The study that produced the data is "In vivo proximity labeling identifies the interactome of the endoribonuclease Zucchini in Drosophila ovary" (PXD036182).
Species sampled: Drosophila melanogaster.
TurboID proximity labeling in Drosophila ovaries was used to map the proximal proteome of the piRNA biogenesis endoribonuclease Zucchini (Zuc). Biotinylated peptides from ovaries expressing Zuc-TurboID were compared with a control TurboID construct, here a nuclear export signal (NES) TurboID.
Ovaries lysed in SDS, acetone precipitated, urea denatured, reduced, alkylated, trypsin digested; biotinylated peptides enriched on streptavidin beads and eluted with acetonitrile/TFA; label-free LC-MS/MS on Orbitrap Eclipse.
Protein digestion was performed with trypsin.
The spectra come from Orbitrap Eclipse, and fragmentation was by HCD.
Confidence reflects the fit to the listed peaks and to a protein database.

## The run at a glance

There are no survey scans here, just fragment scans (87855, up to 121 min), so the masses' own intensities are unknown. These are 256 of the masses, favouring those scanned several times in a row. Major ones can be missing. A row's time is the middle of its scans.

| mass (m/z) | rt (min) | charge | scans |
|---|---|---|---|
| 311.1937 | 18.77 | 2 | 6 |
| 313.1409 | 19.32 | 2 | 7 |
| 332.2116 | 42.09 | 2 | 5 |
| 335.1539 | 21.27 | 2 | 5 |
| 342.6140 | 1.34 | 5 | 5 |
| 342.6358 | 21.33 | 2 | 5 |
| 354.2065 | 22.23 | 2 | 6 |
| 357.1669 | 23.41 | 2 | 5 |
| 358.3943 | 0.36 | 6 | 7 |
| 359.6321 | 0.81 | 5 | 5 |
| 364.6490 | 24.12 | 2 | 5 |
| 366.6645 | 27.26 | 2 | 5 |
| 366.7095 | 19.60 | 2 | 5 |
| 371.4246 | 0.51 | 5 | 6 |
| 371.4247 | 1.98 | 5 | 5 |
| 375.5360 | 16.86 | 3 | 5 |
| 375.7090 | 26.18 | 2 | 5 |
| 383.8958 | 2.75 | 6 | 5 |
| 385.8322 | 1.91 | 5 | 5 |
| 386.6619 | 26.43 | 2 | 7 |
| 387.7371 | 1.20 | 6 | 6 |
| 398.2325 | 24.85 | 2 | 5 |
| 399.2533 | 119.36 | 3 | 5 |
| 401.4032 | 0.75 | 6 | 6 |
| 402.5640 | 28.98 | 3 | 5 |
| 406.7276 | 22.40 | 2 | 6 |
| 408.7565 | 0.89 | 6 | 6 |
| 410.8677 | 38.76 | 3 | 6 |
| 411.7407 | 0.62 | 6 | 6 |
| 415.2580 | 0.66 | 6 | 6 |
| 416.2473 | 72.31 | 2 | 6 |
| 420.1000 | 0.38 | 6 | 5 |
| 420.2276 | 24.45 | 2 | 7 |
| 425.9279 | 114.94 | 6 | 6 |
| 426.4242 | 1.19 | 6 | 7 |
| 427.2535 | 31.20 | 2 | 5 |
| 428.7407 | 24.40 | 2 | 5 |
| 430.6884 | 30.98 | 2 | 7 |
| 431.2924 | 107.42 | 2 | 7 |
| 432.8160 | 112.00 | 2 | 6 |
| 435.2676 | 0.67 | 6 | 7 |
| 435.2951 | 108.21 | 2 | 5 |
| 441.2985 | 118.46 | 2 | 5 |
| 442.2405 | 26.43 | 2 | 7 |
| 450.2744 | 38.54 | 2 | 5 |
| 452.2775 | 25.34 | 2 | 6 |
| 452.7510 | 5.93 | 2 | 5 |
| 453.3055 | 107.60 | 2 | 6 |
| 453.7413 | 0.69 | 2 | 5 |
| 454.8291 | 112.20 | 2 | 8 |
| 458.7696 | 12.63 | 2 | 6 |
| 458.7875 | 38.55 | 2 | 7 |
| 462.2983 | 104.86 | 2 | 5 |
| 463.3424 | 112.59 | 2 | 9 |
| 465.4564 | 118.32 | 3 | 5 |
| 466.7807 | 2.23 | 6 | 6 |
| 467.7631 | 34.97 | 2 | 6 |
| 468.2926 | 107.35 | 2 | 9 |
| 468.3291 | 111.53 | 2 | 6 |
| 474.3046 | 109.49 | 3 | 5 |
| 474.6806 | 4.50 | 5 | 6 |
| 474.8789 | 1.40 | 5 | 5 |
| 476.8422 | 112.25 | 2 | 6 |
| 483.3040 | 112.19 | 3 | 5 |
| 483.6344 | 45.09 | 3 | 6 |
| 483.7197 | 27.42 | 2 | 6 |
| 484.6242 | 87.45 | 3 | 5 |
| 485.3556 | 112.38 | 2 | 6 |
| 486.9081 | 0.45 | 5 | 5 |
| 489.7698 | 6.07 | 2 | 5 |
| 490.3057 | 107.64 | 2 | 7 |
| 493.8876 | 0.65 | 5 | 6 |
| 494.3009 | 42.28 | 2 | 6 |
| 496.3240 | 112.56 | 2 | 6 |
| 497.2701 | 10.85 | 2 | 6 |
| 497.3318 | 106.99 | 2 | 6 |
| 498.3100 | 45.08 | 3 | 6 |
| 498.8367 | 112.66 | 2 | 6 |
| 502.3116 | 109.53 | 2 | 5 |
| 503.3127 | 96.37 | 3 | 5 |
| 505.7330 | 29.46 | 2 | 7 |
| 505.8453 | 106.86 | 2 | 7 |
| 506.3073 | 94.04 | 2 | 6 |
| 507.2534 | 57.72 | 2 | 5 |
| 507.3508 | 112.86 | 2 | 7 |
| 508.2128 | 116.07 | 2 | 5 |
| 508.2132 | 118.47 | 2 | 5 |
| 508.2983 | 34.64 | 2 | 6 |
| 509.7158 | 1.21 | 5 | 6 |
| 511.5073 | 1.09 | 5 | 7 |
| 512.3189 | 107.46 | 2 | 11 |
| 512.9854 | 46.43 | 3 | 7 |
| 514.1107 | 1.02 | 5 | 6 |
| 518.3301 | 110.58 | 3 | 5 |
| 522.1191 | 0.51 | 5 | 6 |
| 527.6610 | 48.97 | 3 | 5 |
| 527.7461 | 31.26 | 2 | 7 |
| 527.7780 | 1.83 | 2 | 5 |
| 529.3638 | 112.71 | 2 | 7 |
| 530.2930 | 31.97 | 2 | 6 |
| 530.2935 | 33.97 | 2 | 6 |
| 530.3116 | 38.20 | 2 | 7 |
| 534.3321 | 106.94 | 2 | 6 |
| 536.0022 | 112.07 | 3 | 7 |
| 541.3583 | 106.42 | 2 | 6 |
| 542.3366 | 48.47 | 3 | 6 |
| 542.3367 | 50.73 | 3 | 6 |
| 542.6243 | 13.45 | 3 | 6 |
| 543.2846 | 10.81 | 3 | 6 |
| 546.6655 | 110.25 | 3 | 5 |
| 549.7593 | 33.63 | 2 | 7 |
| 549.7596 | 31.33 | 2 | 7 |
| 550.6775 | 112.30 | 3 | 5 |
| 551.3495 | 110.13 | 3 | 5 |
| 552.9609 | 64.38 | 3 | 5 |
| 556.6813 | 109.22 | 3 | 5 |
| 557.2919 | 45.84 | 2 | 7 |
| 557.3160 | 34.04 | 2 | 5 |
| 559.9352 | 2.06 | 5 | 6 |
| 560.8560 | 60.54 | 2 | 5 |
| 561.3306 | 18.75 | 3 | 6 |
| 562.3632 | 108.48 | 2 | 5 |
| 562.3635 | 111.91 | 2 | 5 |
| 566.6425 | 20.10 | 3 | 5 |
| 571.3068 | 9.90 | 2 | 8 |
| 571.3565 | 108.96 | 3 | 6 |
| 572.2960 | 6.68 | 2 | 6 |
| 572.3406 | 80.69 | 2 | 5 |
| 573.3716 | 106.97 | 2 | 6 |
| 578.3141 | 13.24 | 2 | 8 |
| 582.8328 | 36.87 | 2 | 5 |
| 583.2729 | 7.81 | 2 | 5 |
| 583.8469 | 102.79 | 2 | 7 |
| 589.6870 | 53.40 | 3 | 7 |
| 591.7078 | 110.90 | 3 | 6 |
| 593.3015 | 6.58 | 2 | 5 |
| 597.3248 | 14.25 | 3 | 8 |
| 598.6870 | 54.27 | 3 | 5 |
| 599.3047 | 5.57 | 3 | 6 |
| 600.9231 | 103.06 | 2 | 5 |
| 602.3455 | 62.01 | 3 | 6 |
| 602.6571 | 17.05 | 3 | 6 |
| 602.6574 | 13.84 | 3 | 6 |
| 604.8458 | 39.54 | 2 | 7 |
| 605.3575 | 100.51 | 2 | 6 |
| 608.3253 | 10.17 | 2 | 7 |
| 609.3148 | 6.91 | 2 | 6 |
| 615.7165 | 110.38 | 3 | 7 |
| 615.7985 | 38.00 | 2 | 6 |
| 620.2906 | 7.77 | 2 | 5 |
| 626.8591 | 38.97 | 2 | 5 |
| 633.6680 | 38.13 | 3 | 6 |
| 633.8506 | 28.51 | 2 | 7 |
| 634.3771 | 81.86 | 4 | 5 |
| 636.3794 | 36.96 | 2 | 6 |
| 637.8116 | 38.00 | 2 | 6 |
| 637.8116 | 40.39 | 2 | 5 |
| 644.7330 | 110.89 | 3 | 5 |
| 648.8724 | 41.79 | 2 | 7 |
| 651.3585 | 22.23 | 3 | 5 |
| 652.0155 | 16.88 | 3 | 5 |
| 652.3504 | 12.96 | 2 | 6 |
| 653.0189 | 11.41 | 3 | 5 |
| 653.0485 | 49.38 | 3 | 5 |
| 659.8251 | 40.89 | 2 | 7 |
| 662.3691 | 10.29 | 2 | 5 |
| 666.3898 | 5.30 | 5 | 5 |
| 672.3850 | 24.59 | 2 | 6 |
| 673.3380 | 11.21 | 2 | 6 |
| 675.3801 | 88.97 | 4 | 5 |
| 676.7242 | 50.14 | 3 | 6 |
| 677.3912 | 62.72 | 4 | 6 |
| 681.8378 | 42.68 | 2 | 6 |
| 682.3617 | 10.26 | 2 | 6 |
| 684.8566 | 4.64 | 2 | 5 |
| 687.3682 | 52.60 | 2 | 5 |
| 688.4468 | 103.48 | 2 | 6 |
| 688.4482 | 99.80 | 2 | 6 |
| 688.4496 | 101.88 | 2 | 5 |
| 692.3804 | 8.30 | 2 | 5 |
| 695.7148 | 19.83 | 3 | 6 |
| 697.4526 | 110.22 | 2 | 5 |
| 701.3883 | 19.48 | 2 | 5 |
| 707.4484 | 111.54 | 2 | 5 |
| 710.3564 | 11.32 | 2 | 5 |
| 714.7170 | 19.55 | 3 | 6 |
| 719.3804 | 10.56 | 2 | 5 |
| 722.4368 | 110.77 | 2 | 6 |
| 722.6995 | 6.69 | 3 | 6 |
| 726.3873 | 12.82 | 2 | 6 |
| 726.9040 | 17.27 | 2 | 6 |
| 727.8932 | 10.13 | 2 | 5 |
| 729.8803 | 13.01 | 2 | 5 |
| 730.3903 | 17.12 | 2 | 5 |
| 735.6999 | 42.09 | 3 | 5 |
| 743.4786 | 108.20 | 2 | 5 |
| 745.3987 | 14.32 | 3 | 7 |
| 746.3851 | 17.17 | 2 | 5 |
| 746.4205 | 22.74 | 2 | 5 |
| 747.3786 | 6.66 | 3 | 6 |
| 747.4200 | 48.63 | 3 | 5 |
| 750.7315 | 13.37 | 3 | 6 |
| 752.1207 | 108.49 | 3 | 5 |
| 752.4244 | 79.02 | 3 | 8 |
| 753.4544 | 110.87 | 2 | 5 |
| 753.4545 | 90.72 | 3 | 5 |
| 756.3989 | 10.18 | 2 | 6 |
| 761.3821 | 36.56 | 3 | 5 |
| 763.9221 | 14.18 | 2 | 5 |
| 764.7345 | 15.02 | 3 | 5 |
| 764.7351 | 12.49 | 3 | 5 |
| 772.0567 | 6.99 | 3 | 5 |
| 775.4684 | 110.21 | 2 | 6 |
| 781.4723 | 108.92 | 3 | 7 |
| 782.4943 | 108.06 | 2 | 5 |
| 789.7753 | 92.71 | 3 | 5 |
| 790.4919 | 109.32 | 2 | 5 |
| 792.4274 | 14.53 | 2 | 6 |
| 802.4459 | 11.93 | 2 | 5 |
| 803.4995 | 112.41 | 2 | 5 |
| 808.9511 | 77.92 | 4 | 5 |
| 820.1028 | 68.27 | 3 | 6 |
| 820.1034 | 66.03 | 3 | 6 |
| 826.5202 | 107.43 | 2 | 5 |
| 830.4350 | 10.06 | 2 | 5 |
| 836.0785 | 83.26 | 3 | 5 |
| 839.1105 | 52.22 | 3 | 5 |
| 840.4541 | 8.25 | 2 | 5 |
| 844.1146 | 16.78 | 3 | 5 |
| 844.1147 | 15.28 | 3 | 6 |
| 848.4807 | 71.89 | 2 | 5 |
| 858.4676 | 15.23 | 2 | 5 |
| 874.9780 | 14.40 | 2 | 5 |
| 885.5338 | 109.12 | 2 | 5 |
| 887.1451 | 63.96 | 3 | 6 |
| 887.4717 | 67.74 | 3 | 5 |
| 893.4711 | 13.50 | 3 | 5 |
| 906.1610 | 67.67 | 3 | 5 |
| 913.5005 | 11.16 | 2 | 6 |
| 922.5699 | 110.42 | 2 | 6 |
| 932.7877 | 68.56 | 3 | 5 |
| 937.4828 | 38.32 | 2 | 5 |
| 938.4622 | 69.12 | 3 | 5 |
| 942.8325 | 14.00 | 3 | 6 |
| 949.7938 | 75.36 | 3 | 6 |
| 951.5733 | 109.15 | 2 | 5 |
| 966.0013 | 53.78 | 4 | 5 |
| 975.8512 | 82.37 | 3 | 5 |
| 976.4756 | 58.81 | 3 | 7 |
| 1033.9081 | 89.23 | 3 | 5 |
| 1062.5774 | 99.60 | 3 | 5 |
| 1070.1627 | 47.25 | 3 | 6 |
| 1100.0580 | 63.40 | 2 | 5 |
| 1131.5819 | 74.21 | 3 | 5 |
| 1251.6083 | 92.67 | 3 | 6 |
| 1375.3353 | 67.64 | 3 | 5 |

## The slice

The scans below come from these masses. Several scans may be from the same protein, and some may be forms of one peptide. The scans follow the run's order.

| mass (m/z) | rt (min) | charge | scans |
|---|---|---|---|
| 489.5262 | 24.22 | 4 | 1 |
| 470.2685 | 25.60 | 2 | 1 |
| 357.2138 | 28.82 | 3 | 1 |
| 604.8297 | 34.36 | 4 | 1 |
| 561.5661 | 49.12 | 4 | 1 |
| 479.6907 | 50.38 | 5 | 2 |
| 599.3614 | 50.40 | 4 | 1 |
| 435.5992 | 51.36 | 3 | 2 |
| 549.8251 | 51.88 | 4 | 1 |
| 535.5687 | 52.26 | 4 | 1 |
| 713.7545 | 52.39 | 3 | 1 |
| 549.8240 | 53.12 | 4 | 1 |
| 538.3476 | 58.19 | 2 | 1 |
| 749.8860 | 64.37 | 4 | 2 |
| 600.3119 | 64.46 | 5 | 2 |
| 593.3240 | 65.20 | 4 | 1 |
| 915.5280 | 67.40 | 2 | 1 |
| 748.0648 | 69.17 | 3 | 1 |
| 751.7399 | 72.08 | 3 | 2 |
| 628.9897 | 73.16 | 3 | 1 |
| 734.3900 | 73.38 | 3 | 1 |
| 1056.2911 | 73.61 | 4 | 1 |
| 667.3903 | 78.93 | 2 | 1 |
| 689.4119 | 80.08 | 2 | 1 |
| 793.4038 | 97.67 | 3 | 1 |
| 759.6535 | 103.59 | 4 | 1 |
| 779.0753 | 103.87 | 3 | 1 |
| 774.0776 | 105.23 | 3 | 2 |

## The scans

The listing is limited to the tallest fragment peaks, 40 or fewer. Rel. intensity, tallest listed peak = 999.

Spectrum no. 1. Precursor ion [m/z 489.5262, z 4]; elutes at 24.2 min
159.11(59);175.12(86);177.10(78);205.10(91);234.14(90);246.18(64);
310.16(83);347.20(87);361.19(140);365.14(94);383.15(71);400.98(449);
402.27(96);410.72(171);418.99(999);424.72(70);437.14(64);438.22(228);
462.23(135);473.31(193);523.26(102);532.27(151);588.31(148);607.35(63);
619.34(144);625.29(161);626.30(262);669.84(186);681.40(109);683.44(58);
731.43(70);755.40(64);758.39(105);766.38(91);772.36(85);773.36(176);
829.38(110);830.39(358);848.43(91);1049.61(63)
Putative IDs:
#1 VSGGGHVAQIYAIRQAISK: low
From: Small ribosomal subunit protein uS9 (RpS16, Q9W237), if the peptide is right
Labelled peaks:
159.11 a2
234.14 y2
619.34 y18^3
681.40 y12^2
1049.61 y9

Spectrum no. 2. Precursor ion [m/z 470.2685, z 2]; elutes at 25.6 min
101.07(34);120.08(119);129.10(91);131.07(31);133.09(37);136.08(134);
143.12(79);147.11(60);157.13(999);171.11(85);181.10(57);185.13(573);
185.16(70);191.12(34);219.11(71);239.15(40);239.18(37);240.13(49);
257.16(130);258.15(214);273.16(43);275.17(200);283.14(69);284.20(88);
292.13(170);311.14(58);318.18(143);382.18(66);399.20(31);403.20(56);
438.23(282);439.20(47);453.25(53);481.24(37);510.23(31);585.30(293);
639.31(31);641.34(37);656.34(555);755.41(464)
Putative IDs:
#1 ALVAFYQK: high
From: Small ribosomal subunit protein uS9 (RpS16, Q9W237)
Labelled peaks:
101.07 imm. Q
120.08 imm. F
129.10 y1-H2O
136.08 imm. Y
143.12 internal VA-CO
147.11 y1
157.13 a2
171.11 internal VA
185.13 b2
191.12 internal AF-CO
219.11 internal AF
257.16 y2-H2O
258.15 y2-NH3
275.17 y2
283.14 internal FY-CO
284.20 b3
292.13 internal YQ
311.14 internal FY
318.18 internal VAF
382.18 internal AFY
438.23 y3
439.20 internal FYQ
481.24 internal VAFY
510.23 internal AFYQ
585.30 y4
639.31 y5-NH3
656.34 y5
755.41 y6

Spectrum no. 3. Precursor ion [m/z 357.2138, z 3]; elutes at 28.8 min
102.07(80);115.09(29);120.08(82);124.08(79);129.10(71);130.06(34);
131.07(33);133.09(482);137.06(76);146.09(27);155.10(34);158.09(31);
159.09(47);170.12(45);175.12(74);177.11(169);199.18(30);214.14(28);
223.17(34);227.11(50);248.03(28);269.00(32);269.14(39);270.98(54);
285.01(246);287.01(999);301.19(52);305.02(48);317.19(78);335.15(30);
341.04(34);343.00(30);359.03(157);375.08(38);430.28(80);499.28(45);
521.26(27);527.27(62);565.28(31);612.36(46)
Putative IDs:
#1 SRPWLLAAR: medium
From: EG:56G7.1 protein (Mur2B, O76894), if the peptide is right
Labelled peaks:
158.09 y1-NH3
159.09 imm. W
175.12 y1
227.11 b2-NH3
317.19 y3
430.28 y4
499.28 a4
527.27 b4

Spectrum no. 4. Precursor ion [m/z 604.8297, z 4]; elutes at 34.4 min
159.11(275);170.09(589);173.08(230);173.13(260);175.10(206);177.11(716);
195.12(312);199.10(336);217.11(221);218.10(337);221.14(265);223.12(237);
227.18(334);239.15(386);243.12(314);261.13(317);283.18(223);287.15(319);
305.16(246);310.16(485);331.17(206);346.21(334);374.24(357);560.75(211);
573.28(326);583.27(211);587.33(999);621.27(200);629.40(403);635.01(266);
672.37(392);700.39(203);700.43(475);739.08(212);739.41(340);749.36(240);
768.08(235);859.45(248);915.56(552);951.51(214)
Putative IDs:
#1 GGSSLLAIKKYITATYKC[+57.0215]DAQK: fairly high
From: Histone H1 (His1, P02255)
Labelled peaks:
346.21 y3
621.27 y5
672.37 y17^3
739.08 y19^3
739.41 y19^3 iso1
749.36 y6
768.08 y20^3
859.45 y14^2
951.51 y16^2

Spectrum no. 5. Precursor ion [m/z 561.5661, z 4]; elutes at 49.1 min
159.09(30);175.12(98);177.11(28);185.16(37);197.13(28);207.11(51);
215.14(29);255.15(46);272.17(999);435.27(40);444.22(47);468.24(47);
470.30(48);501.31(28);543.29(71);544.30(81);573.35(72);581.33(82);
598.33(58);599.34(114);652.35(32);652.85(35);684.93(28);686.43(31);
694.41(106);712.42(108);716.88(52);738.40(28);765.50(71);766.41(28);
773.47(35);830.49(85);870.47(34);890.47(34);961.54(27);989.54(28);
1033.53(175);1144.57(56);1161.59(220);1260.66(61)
Putative IDs:
#1 EIKDILVQYDRTLLVGDPR: fairly high
From: Small ribosomal subunit protein uS9 (RpS16, Q9W237)
Labelled peaks:
175.12 y1
177.11 b3-H2O^2
215.14 a2
255.15 y2-NH3
272.17 y2
444.22 y4
468.24 b4-H2O
470.30 internal IKDI
543.29 y5
581.33 b5-H2O
599.34 b5
652.85 y11^2
694.41 b6-H2O
712.42 b6
716.88 y12^2
766.41 y13^2

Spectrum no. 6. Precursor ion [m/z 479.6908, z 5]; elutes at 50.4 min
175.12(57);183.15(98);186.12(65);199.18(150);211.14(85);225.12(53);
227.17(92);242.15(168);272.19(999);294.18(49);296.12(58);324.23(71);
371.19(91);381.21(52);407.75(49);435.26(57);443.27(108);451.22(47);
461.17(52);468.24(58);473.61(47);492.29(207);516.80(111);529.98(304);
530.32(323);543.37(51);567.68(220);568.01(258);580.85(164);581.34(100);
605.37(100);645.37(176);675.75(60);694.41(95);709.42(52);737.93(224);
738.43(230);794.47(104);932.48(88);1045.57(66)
Putative IDs:
#1 LQEPLLLLGKEKFAGVDIRVR: high
From: Small ribosomal subunit protein uS9 (RpS16, Q9W237)
Labelled peaks:
175.12 y1
183.15 internal PL-CO
186.12 internal GK
199.18 internal LL-CO
211.14 internal PL
225.12 b2-NH3
227.17 internal LL
242.15 b2
272.19 y4^2
324.23 internal PLL
371.19 b3
407.75 y7^2
443.27 y8^2
451.22 b4-NH3
468.24 b4
492.29 y13^3
516.80 y9^2
529.98 y14^3
530.32 y14^3 iso1
543.37 y4
567.68 y15^3
568.01 y15^3 iso1
580.85 y10^2
605.37 y16^3
645.37 y11^2
694.41 b6
709.42 y12^2
737.93 y13^2
738.43 y13^2 iso1
794.47 y14^2

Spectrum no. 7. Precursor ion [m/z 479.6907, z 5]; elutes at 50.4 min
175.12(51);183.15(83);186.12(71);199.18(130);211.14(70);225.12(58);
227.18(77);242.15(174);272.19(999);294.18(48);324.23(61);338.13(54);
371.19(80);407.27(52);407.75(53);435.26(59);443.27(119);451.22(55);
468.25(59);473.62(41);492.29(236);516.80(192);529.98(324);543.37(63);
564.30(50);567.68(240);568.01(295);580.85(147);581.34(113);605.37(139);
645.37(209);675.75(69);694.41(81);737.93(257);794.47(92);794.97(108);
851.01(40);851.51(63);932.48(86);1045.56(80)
Same precursor as scan 6 and at about the same time. Shared peaks include scan 6's y10^2, y11^2, y13^2, y13^3, y14^2, y14^3, y15^3 and y16^3.
Putative IDs:
#1 LQEPLLLLGKEKFAGVDIRVR: high
From: Small ribosomal subunit protein uS9 (RpS16, Q9W237)
Labelled peaks:
175.12 y1
183.15 internal PL-CO
186.12 internal GK
199.18 internal LL-CO
211.14 internal PL
225.12 b2-NH3
227.18 internal LL
242.15 b2
272.19 y4^2
324.23 internal PLL
371.19 b3
407.75 y7^2
443.27 y8^2
451.22 b4-NH3
468.25 b4
492.29 y13^3
516.80 y9^2
529.98 y14^3
543.37 y4
564.30 b5-NH3
567.68 y15^3
568.01 y15^3 iso1
580.85 y10^2
605.37 y16^3
645.37 y11^2
694.41 b6
737.93 y13^2
794.47 y14^2
794.97 y14^2 iso1
851.01 y15^2
851.51 y15^2 iso1

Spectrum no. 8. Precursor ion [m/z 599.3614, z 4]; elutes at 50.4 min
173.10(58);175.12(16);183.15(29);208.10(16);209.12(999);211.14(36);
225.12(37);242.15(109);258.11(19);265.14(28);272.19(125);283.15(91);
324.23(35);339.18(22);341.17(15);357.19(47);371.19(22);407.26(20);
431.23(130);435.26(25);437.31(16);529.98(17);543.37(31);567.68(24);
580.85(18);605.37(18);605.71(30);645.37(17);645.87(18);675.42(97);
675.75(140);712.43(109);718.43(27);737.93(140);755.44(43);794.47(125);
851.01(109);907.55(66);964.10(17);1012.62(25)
The same neutral mass as scan 7, in a different charge state and at about the same time. Recurring here: scan 7's y10^2, y11^2, y13^2, y14^2, y14^3, y15^2, y15^3 and y16^3.
Putative IDs:
#1 LQEPLLLLGKEKFAGVDIRVR: high
From: Small ribosomal subunit protein uS9 (RpS16, Q9W237)
Labelled peaks:
175.12 y1
225.12 b2-NH3
242.15 b2
272.19 y4^2
324.23 internal PLL
371.19 b3
437.31 internal PLLL
529.98 y14^3
543.37 y4
567.68 y15^3
580.85 y10^2
605.37 y16^3
605.71 y16^3 iso1
645.37 y11^2
645.87 y11^2 iso1
675.42 y18^3
675.75 y18^3 iso1
718.43 y19^3
737.93 y13^2
794.47 y14^2
851.01 y15^2
907.55 y16^2
964.10 y17^2
1012.62 y18^2

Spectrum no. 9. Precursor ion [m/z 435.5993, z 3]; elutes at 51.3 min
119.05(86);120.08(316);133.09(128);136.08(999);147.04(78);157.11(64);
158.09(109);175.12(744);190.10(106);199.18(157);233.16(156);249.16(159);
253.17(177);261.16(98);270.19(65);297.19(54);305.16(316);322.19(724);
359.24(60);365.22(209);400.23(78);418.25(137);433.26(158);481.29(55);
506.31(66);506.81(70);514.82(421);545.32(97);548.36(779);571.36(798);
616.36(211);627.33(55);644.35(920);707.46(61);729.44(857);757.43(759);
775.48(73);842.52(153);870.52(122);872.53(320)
Putative IDs:
#1 YLRPGGLLLFR: high
From: tRNA N(3)-methylcytidine methyltransferase Mettl2 (Mettl2, Q86BS6)
Labelled peaks:
120.08 imm. F
136.08 imm. Y
157.11 y1-H2O
158.09 y1-NH3
175.12 y1
233.16 internal LF-CO
249.16 a2
261.16 internal LF
270.19 internal LR
305.16 y2-NH3
322.19 y2
418.25 y3-NH3
433.26 b3
506.31 y9-NH3^2
506.81 y9-NH3^2 iso1
514.82 y9^2
548.36 y4
571.36 y10^2
616.36 a6
627.33 b6-NH3
644.35 b6
729.44 a7
757.43 b7
775.48 y7
842.52 a8
870.52 b8
872.53 y8

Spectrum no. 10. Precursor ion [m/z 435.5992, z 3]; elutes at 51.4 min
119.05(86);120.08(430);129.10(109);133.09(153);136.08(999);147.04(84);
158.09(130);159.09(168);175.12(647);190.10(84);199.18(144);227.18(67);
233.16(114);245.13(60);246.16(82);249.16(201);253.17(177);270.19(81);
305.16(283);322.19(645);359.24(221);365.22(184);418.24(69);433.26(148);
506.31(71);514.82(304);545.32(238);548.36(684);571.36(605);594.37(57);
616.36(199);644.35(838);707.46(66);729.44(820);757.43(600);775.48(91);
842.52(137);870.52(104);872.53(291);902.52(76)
Same precursor as scan 9 and at about the same time. Recurring here: that scan's b8, y1, y2, y4, y7, y8, y9^2 and y10^2.
Putative IDs:
#1 YLRPGGLLLFR: high
From: tRNA N(3)-methylcytidine methyltransferase Mettl2 (Mettl2, Q86BS6)
Labelled peaks:
120.08 imm. F
136.08 imm. Y
158.09 y1-NH3
175.12 y1
199.18 internal LL-CO
227.18 internal LL
249.16 a2
270.19 internal LR
305.16 y2-NH3
322.19 y2
418.24 y3-NH3
433.26 b3
506.31 y9-NH3^2
514.82 y9^2
548.36 y4
571.36 y10^2
616.36 a6
644.35 b6
729.44 a7
757.43 b7
775.48 y7
842.52 a8
870.52 b8
872.53 y8

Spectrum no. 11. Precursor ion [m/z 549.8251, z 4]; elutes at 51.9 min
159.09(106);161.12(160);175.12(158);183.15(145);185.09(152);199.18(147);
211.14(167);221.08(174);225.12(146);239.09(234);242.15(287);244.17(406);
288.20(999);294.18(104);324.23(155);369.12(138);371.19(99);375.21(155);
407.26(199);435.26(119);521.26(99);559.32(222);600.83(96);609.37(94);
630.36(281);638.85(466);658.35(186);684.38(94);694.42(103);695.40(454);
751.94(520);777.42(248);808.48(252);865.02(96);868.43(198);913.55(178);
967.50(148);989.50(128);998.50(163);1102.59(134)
Putative IDs:
#1 LQEPLLLLGKEK[+57.0215]FAGVDIR: very low
#2 LQEPLLLLGK[+57.0215]EKFAGVDIR: very low
#3 LQEPLLLLGKE[+57.0215]KFAGVDIR: very low
Too few site-determining ions to place the modification firmly.
From: Small ribosomal subunit protein uS9 (RpS16, Q9W237), if the peptide is right
Labelled peaks (first sequence):
175.12 y1
183.15 internal PL-CO
211.14 internal PL
225.12 b2-NH3
242.15 b2
288.20 y2
324.23 internal PLL
371.19 b3
559.32 y5
609.37 y16^3
630.36 y6
638.85 y11^2
694.42 b6
695.40 y12^2
751.94 y13^2
777.42 y7
808.48 y14^2
865.02 y15^2
913.55 y16^2

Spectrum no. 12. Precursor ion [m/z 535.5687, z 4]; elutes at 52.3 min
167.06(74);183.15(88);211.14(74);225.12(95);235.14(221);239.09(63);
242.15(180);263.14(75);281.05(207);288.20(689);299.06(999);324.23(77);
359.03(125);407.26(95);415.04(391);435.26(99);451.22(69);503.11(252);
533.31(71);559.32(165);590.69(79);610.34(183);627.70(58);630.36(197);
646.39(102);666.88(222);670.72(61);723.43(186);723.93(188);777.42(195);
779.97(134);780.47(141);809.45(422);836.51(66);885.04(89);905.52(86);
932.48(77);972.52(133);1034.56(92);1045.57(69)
Against scan 8, this peptide measures about 255.17 Da lighter. Recurring here: that scan's b2. Shifted by that mass, divided by the ion's charge: that scan's y4 to 288.20 (y2 here), y13^2 to 610.34 (y11^2 here), y14^2 to 666.88 (y12^2 here), y15^2 to 723.43 (y13^2 here), y16^2 to 779.97 (y14^2 here).
Putative IDs:
#1 LQEPLLLLGKEKFAGVDIR: high
From: Small ribosomal subunit protein uS9 (RpS16, Q9W237)
Labelled peaks:
225.12 b2-NH3
242.15 b2
288.20 y2
324.23 internal PLL
451.22 b4-NH3
559.32 y5
610.34 y11^2
630.36 y6
666.88 y12^2
723.43 y13^2
723.93 y13^2 iso1
777.42 y7
779.97 y14^2
780.47 y14^2 iso1
836.51 y15^2
885.04 y16^2
905.52 y8
1034.56 y9
Probably co-isolated: VYYLSWLK [z=2] - b2 263.14, y4 533.31, y5 646.39, y6 809.45, y7 972.52

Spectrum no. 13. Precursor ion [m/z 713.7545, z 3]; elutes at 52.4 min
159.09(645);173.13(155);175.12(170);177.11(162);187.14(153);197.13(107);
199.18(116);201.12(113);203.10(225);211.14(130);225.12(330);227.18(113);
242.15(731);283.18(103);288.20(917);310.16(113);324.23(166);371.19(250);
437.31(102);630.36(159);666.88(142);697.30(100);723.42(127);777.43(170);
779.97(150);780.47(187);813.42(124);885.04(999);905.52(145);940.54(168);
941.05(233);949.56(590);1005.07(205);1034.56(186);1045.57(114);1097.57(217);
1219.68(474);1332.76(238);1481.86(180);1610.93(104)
The same neutral mass as scan 12, at another charge and at about the same time. Shared peaks include that scan's y6, y7, y8, y9, y12^2, y13^2, y14^2 and y16^2.
Putative IDs:
#1 LQEPLLLLGKEKFAGVDIR: high
From: Small ribosomal subunit protein uS9 (RpS16, Q9W237)
Labelled peaks:
175.12 y1
199.18 internal LL-CO
211.14 internal PL
225.12 b2-NH3
227.18 internal LL
242.15 b2
288.20 y2
324.23 internal PLL
371.19 b3
437.31 internal PLLL
630.36 y6
666.88 y12^2
723.42 y13^2
777.43 y7
779.97 y14^2
780.47 y14^2 iso1
885.04 y16^2
905.52 y8
940.54 y17-H2O^2
941.05 y17-NH3^2
949.56 y17^2
1005.07 y18-NH3^2
1034.56 y9
1219.68 y11
1332.76 y12

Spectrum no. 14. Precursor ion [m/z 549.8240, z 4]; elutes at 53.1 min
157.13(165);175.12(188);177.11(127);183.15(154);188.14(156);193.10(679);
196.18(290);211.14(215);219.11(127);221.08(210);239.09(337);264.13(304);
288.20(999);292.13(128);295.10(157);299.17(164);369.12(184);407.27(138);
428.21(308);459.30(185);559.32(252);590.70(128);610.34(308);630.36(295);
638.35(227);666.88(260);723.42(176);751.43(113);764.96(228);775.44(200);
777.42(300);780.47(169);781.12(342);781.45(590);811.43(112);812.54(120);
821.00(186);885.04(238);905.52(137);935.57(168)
Relative to scan 12, this peptide measures about 57.02 Da heavier. Recurring here: that scan's y5, y6, y7, y8, y11^2, y12^2, y13^2 and y16^2. Shifted by that mass: scan 12's b2 to 299.17.
Putative IDs:
#1 [+57.0215]-LQEPLLLLGKEKFAGVDIR: medium
From: Small ribosomal subunit protein uS9 (RpS16, Q9W237), if the peptide is right
Labelled peaks:
175.12 y1
183.15 internal PL-CO
211.14 internal PL
219.11 internal FA
288.20 y2
299.17 b2
428.21 b3
559.32 y5
610.34 y11^2
630.36 y6
638.35 b5
666.88 y12^2
723.42 y13^2
751.43 b6
775.44 b13-NH3^2
777.42 y7
885.04 y16^2
905.52 y8

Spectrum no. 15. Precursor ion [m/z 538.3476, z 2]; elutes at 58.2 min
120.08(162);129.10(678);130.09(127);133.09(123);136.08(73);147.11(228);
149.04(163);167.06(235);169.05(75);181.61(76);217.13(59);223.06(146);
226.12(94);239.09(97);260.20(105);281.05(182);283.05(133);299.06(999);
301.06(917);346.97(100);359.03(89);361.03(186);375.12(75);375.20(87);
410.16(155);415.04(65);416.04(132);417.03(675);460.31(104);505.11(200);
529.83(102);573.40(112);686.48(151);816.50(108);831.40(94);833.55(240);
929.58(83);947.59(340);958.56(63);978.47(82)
Putative IDs:
#1 KNFLLSLLK: high
From: EG:56G7.1 protein (Mur2B, O76894)
Labelled peaks:
120.08 imm. F
129.10 y1-H2O
130.09 y1-NH3
147.11 y1
226.12 b2-NH3
260.20 y2
375.20 internal NFL
460.31 y4
529.83 precursor-NH3^2
573.40 y5
686.48 y6
816.50 b7
833.55 y7
929.58 b8
947.59 y8

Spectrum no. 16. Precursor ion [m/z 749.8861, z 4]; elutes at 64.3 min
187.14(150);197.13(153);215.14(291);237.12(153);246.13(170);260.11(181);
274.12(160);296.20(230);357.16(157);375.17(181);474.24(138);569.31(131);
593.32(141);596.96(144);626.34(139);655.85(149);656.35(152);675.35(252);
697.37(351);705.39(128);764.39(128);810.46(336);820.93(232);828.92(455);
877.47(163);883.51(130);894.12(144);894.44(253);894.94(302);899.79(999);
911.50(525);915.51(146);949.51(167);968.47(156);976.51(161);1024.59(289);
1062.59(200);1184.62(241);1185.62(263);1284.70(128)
Putative IDs:
#1 ADLPGRPLELFMC[+57.0215]SVLKRQGYGEGFR: fairly high
From: small monomeric GTPase (Sar1, Q9VD29)
Labelled peaks:
655.85 y11^2
656.35 y11^2 iso1
705.39 y12^2
828.92 y14^2
894.44 y15^2
894.94 y15^2 iso1
899.79 y23^3
949.51 b9
1062.59 b10

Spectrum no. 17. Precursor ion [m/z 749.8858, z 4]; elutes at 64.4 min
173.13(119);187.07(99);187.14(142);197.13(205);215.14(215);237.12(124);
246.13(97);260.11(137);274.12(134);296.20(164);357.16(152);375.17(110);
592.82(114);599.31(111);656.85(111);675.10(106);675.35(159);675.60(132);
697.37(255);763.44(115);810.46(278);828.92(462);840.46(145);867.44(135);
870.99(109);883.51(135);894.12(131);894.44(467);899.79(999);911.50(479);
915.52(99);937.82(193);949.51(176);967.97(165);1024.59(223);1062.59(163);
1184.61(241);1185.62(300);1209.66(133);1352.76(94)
The same precursor as scan 16 and at about the same time. Shared peaks include that scan's b9, b10, y14^2, y15^2 and y23^3.
Putative IDs:
#1 ADLPGRPLELFMC[+57.0215]SVLKRQGYGEGFR: fairly high
From: small monomeric GTPase (Sar1, Q9VD29)
Labelled peaks:
187.07 b2
599.31 y10^2
675.10 y23^4
675.35 y23^4 iso1
675.60 y23^4 iso2
828.92 y14^2
867.44 y22^3
894.44 y15^2
899.79 y23^3
949.51 b9
967.97 y16^2
1062.59 b10
1209.66 b11

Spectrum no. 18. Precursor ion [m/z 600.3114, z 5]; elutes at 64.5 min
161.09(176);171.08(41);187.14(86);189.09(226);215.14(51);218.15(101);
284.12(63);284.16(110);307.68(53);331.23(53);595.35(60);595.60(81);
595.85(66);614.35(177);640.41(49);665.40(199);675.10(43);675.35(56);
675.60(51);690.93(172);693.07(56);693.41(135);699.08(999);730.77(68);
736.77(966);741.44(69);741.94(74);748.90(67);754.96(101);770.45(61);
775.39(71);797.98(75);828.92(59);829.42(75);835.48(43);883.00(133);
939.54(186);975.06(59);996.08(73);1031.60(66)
Putative IDs:
#1 ADLPGRPLELFMC[+57.0215]SVLKRQGYGEGFR picked at isotope +1: low
From: small monomeric GTPase (Sar1, Q9VD29), if the peptide is right
Labelled peaks:
748.90 y13^2
828.92 y14^2
829.42 y14^2 iso1

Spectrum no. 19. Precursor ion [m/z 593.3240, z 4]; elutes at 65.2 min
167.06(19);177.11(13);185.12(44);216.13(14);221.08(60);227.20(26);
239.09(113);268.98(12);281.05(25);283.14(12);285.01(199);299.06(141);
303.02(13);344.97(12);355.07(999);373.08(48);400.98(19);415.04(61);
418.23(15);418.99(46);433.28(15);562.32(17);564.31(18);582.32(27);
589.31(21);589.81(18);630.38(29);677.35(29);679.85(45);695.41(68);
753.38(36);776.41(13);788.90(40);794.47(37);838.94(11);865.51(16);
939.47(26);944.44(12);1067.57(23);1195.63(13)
Putative IDs:
#1 [-17.0265]-QAISKALVAFYQKYVDEASKK: high
From: Small ribosomal subunit protein uS9 (RpS16, Q9W237)
Labelled peaks:
433.28 y4
562.32 y5
564.31 b6-H2O
582.32 b6
589.31 y10-H2O^2
589.81 y10-NH3^2
677.35 y6
679.85 y11^2
695.41 b7
753.38 y12^2
776.41 y7
788.90 y13^2
794.47 b8
865.51 b9
939.47 y8
1067.57 y9
1195.63 y10

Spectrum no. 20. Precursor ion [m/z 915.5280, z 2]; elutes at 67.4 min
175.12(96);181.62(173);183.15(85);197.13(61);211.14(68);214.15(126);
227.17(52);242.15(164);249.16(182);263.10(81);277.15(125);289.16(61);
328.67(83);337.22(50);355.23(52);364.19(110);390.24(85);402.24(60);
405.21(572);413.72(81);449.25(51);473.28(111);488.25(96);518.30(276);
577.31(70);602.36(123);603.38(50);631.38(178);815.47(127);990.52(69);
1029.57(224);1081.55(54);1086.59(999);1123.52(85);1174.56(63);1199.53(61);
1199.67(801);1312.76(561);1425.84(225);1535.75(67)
Putative IDs:
#1 YLQIILGDVNVSILNR: high
From: Transmembrane protein 120 homolog (CG32795, Q9U1M2)
Labelled peaks:
175.12 y1
214.15 internal LQ-CO
227.17 internal II
242.15 internal LQ
249.16 a2
277.15 b2
289.16 y2
355.23 internal LQI
402.24 y3
405.21 b3
518.30 b4
602.36 y5
603.38 a5
631.38 b5
815.47 y7
1029.57 y9
1086.59 y10
1199.67 y11
1312.76 y12
1425.84 y13

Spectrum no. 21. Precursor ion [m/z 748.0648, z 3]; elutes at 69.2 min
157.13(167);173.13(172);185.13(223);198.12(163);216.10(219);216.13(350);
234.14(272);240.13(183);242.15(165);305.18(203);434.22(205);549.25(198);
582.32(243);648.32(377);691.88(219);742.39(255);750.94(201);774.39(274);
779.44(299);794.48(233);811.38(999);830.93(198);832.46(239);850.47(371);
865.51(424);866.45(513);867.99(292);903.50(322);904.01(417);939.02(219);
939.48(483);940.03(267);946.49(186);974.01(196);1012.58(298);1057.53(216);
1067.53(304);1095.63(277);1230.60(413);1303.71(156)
Relative to scan 19, the neutral mass is about 128.09 Da lighter. Shared peaks include scan 19's b6, b8 and b9. Moved by the same mass: that scan's y4 to 305.18 (y3 here), y5 to 434.22 (y4 here), y6 to 549.25 (y5 here), y7 to 648.32 (y6 here), y8 to 811.38 (y7 here).
Putative IDs:
#1 [-17.0265]-QAISKALVAFYQKYVDEASK: high
From: Small ribosomal subunit protein uS9 (RpS16, Q9W237)
Labelled peaks:
157.13 internal AI-CO
185.13 internal AI
216.13 y2-H2O
234.14 y2
305.18 y3
434.22 y4
549.25 y5
582.32 b6
648.32 y6
742.39 precursor-NH3^3
774.39 y13^2
794.48 b8
811.38 y7
830.93 y14^2
865.51 b9
866.45 y15^2
939.48 y8
974.01 y17^2
1012.58 b10
1067.53 y9
1230.60 y10
1303.71 b12

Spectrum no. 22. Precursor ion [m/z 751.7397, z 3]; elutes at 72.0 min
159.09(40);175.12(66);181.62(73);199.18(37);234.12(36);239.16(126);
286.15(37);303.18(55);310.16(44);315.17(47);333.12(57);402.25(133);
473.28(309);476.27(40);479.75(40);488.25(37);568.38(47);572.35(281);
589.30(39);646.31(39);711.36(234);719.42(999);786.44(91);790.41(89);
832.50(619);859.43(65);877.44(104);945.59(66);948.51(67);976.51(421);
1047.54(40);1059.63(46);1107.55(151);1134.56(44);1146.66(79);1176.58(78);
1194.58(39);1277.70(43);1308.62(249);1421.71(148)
Putative IDs:
#1 IVREYESVMSNLIFVAVAGR: high
From: Bifunctional phosphoribosylaminoimidazole carboxylase/phosphoribosylaminoimidazole succinocarboxamide synthetase (Paics, Q9I7S8)
Labelled peaks:
175.12 y1
286.15 y3-NH3
303.18 y3
315.17 internal SNL
333.12 internal MSN
402.25 y4
473.28 y5
479.75 b8-H2O^2
572.35 y6
711.36 b12^2
719.42 y7
790.41 b6
832.50 y8
859.43 b7-H2O
877.44 b7
945.59 y9
948.51 a8
976.51 b8
1059.63 y10
1107.55 b9
1146.66 y11
1176.58 b10-H2O
1194.58 b10
1277.70 y12
1308.62 b11
1421.71 b12

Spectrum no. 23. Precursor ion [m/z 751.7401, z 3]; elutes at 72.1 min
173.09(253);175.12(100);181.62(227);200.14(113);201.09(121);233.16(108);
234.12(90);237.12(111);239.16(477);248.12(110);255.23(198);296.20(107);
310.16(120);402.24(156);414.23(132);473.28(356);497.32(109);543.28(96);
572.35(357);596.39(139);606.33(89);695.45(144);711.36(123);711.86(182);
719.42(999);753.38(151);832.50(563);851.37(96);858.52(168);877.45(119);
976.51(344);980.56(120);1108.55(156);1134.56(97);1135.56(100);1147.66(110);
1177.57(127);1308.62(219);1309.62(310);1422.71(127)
The same precursor as scan 22 and at about the same time. Recurring here: scan 22's b11, b12^2, y1, y4, y5, y6, y7 and y8.
Putative IDs:
#1 IVREYESVMSNLIFVAVAGR: fairly high
From: Bifunctional phosphoribosylaminoimidazole carboxylase/phosphoribosylaminoimidazole succinocarboxamide synthetase (Paics, Q9I7S8)
Labelled peaks:
175.12 y1
402.24 y4
473.28 y5
572.35 y6
711.36 b12^2
711.86 b12^2 iso1
719.42 y7
832.50 y8
877.45 b7
976.51 b8
1308.62 b11
1309.62 b11 iso1

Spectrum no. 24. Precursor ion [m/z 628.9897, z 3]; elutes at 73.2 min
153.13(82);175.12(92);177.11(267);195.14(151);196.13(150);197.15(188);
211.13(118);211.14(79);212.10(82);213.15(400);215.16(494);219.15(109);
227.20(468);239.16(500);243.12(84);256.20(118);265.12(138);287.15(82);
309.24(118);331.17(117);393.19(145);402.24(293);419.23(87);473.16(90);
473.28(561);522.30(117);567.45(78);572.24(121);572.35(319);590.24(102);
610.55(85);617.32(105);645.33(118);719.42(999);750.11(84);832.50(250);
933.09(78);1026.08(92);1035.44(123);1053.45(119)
Compared with scan 22, the neutral mass is about 368.25 Da lighter. The peaks in common include scan 22's y1, y4, y5, y6, y7 and y8. Moved by the same mass: scan 22's b12 to 1053.45 (b9 here).
Putative IDs:
#1 EYESVMSNLIFVAVAGR: fairly high
From: Bifunctional phosphoribosylaminoimidazole carboxylase/phosphoribosylaminoimidazole succinocarboxamide synthetase (Paics, Q9I7S8)
Labelled peaks:
175.12 y1
265.12 a2
402.24 y4
473.28 y5
572.35 y6
590.24 b5-H2O
719.42 y7
832.50 y8
1035.44 b9-H2O
1053.45 b9

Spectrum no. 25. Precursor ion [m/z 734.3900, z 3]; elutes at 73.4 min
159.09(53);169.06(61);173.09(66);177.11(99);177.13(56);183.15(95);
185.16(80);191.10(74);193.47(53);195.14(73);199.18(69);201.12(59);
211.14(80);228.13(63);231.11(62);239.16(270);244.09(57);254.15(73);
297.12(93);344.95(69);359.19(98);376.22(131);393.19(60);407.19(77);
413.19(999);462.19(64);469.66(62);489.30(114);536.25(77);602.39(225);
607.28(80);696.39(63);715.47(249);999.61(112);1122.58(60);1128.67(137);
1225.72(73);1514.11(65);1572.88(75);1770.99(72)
Putative IDs:
#1 ASFTFAFDSVEGNLLLIQTK: fairly high
From: GM01970p (Rrp46, Q95TW1)
Labelled peaks:
359.19 y3-NH3
376.22 y3
407.19 b4
489.30 y4
536.25 b5-H2O
602.39 y5
607.28 b6-H2O
715.47 y6
999.61 y9
1128.67 y10

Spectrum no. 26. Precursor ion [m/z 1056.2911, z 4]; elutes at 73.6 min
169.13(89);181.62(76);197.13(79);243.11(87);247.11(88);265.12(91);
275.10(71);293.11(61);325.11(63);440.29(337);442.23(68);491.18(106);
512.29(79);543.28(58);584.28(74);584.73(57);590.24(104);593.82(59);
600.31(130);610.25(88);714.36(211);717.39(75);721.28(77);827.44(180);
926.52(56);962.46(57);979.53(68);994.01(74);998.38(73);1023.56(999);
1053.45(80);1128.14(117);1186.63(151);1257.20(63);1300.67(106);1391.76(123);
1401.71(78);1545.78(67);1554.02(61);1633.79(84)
Putative IDs:
#1 EYESVMSNLIFVAVAGRSNGLGPVVSGSTNYPVINC[+57.0215]PPVK: fairly high
From: Bifunctional phosphoribosylaminoimidazole carboxylase/phosphoribosylaminoimidazole succinocarboxamide synthetase (Paics, Q9I7S8)
Labelled peaks:
169.13 internal PV-CO
197.13 internal PV
265.12 a2
275.10 b2-H2O
293.11 b2
440.29 y4
491.18 b4-H2O
512.29 y9^2
584.28 internal PVINC[+57.0215]
590.24 b5-H2O
593.82 y10^2
600.31 y5
714.36 y6
721.28 b6-H2O
827.44 y7
926.52 y8
1023.56 y9
1053.45 b9
1186.63 y10
1300.67 y11
1401.71 y12
1545.78 y14

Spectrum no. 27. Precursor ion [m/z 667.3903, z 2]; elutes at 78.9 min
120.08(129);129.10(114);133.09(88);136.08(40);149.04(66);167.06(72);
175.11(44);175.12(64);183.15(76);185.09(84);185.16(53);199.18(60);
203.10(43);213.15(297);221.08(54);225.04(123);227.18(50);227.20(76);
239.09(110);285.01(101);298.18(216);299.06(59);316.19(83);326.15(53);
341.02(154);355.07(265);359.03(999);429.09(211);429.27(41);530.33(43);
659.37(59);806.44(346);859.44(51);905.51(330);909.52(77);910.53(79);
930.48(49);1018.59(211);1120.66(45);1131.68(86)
Putative IDs:
#1 TTLLVFEILER: high
From: Bifunctional phosphoribosylaminoimidazole carboxylase/phosphoribosylaminoimidazole succinocarboxamide synthetase (Paics, Q9I7S8)
Labelled peaks:
120.08 imm. F
175.11 a2
175.12 y1
185.09 b2-H2O
203.10 b2
298.18 b3-H2O
316.19 b3
429.27 b4
530.33 y4
659.37 y5
806.44 y6
905.51 y7
1018.59 y8
1131.68 y9

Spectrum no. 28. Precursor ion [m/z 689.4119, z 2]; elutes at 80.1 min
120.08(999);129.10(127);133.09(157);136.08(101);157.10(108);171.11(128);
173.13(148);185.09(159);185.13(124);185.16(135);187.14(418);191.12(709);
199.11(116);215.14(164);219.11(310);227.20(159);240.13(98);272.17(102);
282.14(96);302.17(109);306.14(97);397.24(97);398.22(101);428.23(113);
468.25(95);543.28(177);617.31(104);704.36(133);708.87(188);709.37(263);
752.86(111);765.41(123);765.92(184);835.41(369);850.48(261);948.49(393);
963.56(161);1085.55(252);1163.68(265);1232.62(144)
Putative IDs:
#1 TLSLLWQLIYK: fairly high
From: Protein abnormal spindle (asp, Q9VC45)
Labelled peaks:
129.10 y1-H2O
136.08 imm. Y
187.14 a2
215.14 b2
302.17 b3
397.24 b4-H2O
850.48 y6
963.56 y7
1163.68 y9
Probably co-isolated: AFSPTTVTTGRGTEFEGAVIALFHLMATRNDK [z=5] - b2 219.11, b3 306.14, b7 704.36, y7 835.41, y8 948.49, y9 1085.55, y10 1232.62

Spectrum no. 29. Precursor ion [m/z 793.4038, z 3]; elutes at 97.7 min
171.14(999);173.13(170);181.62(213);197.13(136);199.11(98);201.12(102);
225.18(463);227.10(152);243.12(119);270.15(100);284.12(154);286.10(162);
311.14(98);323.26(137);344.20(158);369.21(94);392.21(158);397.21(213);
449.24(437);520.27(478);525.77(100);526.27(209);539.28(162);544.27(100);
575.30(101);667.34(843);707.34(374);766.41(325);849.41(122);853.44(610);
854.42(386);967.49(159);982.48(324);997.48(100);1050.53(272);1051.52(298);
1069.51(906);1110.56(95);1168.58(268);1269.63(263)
Putative IDs:
#1 AAPEGIFYFLTVSESVFAGSSAK: high
From: LD13611p (anon-EST:Posey113, Q9W4R9)
Labelled peaks:
199.11 internal PE-CO
201.12 y2-NH3
227.10 internal PE
284.12 internal PEG
311.14 internal FY
392.21 y4
397.21 internal PEGI
449.24 y5
520.27 y6
539.28 b6
544.27 internal PEGIF
667.34 y7
707.34 internal PEGIFY
766.41 y8
849.41 b8
853.44 y9
982.48 y10
1069.51 y11
1168.58 y12
1269.63 y13

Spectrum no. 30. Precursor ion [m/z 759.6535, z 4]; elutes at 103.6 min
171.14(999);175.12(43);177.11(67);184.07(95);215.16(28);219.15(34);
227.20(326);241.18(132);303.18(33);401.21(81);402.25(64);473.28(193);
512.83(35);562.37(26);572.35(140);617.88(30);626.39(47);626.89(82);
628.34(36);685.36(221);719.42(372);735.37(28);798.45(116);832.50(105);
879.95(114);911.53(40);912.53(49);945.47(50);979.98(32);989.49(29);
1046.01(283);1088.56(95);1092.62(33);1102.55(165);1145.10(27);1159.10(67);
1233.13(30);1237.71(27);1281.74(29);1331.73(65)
Compared with scan 23, the neutral mass is about 782.39 Da heavier. Shared peaks include scan 23's y1, y4, y5, y6, y7 and y8. Moved by the same mass, divided by the ion's charge: that scan's b12^2 to 1102.55 (b19^2 here).
Putative IDs:
#1 GPEETLRIVREYESVMSNLIFVAVAGR: fairly high
From: Bifunctional phosphoribosylaminoimidazole carboxylase/phosphoribosylaminoimidazole succinocarboxamide synthetase (Paics, Q9I7S8)
Labelled peaks:
175.12 y1
303.18 y3
402.25 y4
473.28 y5
572.35 y6
719.42 y7
735.37 b19^3
832.50 y8
879.95 b15^2
945.47 b16^2
979.98 b17-H2O^2
1046.01 b18^2
1102.55 b19^2
1159.10 b20^2

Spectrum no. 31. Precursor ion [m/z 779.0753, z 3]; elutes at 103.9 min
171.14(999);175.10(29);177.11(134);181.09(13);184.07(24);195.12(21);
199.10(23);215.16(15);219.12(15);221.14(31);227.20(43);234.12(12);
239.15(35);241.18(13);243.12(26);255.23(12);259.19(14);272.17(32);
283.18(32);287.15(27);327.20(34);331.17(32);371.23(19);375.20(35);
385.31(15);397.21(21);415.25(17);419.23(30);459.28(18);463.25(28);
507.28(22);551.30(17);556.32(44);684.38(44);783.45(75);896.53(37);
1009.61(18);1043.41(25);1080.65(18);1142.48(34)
Putative IDs:
#1 NFVEM[+15.9949]YGDAVIALLVQGLNPR: fairly high
From: BcDNA.GH08312 (Sap-r, Q9Y125)
Labelled peaks:
234.12 a2
272.17 y2
556.32 y5
684.38 y6
783.45 y7
896.53 y8
1009.61 y9
1043.41 b9
1080.65 y10
1142.48 b10

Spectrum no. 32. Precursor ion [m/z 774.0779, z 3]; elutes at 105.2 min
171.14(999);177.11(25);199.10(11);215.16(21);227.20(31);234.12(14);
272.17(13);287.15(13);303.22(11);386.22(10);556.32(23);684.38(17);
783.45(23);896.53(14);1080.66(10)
Putative IDs:
#1 NFVEMYGDAVIALLVQGLNPR picked at isotope +1: fairly high
From: BcDNA.GH08312 (Sap-r, Q9Y125)
Labelled peaks:
234.12 a2
272.17 y2
386.22 y3
556.32 y5
684.38 y6
783.45 y7
896.53 y8
1080.66 y10

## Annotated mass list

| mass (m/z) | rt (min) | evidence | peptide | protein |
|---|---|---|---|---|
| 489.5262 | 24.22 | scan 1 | VSGGGHVAQIYAIRQAISK (uncertain) | RpS16, if the peptide is right |
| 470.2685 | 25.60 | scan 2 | ALVAFYQK | RpS16 |
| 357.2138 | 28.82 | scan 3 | SRPWLLAAR (uncertain) | Mur2B, if the peptide is right |
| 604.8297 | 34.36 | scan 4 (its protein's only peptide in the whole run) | GGSSLLAIKKYITATYKC[+57.0215]DAQK | His1 (rests on one peptide) |
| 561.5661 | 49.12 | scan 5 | EIKDILVQYDRTLLVGDPR | RpS16 |
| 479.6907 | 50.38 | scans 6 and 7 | LQEPLLLLGKEKFAGVDIRVR | RpS16 |
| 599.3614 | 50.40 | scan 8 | LQEPLLLLGKEKFAGVDIRVR | RpS16 |
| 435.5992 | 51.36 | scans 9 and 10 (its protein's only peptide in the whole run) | YLRPGGLLLFR | Mettl2 (rests on one peptide) |
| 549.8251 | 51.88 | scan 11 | LQEPLLLLGKEK[+57.0215]FAGVDIR (only a guess) | RpS16, if the peptide is right |
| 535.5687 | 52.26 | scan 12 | LQEPLLLLGKEKFAGVDIR | RpS16 |
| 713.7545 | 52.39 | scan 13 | LQEPLLLLGKEKFAGVDIR | RpS16 |
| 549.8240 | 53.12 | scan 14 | [+57.0215]-LQEPLLLLGKEKFAGVDIR (uncertain) | RpS16, if the peptide is right |
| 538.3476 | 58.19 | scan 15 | KNFLLSLLK | Mur2B |
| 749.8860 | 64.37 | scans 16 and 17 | ADLPGRPLELFMC[+57.0215]SVLKRQGYGEGFR | Sar1 |
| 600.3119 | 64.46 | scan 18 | ADLPGRPLELFMC[+57.0215]SVLKRQGYGEGFR picked at isotope +1 (uncertain) | Sar1, if the peptide is right |
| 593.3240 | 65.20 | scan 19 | [-17.0265]-QAISKALVAFYQKYVDEASKK | RpS16 |
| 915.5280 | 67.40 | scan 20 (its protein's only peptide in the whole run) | YLQIILGDVNVSILNR | CG32795 (rests on one peptide) |
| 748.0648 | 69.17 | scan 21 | [-17.0265]-QAISKALVAFYQKYVDEASK | RpS16 |
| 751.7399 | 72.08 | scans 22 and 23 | IVREYESVMSNLIFVAVAGR | Paics |
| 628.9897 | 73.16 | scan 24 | EYESVMSNLIFVAVAGR | Paics |
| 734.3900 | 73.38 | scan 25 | ASFTFAFDSVEGNLLLIQTK | Rrp46 |
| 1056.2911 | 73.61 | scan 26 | EYESVMSNLIFVAVAGRSNGLGPVVSGSTNYPVINC[+57.0215]PPVK | Paics |
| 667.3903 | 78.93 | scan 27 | TTLLVFEILER | Paics |
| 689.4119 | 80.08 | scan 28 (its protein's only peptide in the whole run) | TLSLLWQLIYK | asp (rests on one peptide) |
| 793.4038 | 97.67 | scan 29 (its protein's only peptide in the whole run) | AAPEGIFYFLTVSESVFAGSSAK | anon-EST:Posey113 (rests on one peptide) |
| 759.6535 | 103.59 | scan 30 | GPEETLRIVREYESVMSNLIFVAVAGR | Paics |
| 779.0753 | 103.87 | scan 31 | NFVEM[+15.9949]YGDAVIALLVQGLNPR | Sap-r |
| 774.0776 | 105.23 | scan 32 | NFVEMYGDAVIALLVQGLNPR picked at isotope +1 | Sap-r |

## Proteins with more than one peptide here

- Scans 2, 5, 6, 7, 8, 12, 13, 19 and 21: 6 peptides of Small ribosomal subunit protein uS9 (RpS16, Q9W237). These scans cover residues 53-73 and 88-127 of its 148 residues. Scans 1, 11 and 14 may belong here too.
- Scans 22, 23, 24, 26, 27 and 30: 5 peptides of Bifunctional phosphoribosylaminoimidazole carboxylase/phosphoribosylaminoimidazole succinocarboxamide synthetase (Paics, Q9I7S8). These scans cover residues 173-183 and 308-357 of its 429 residues.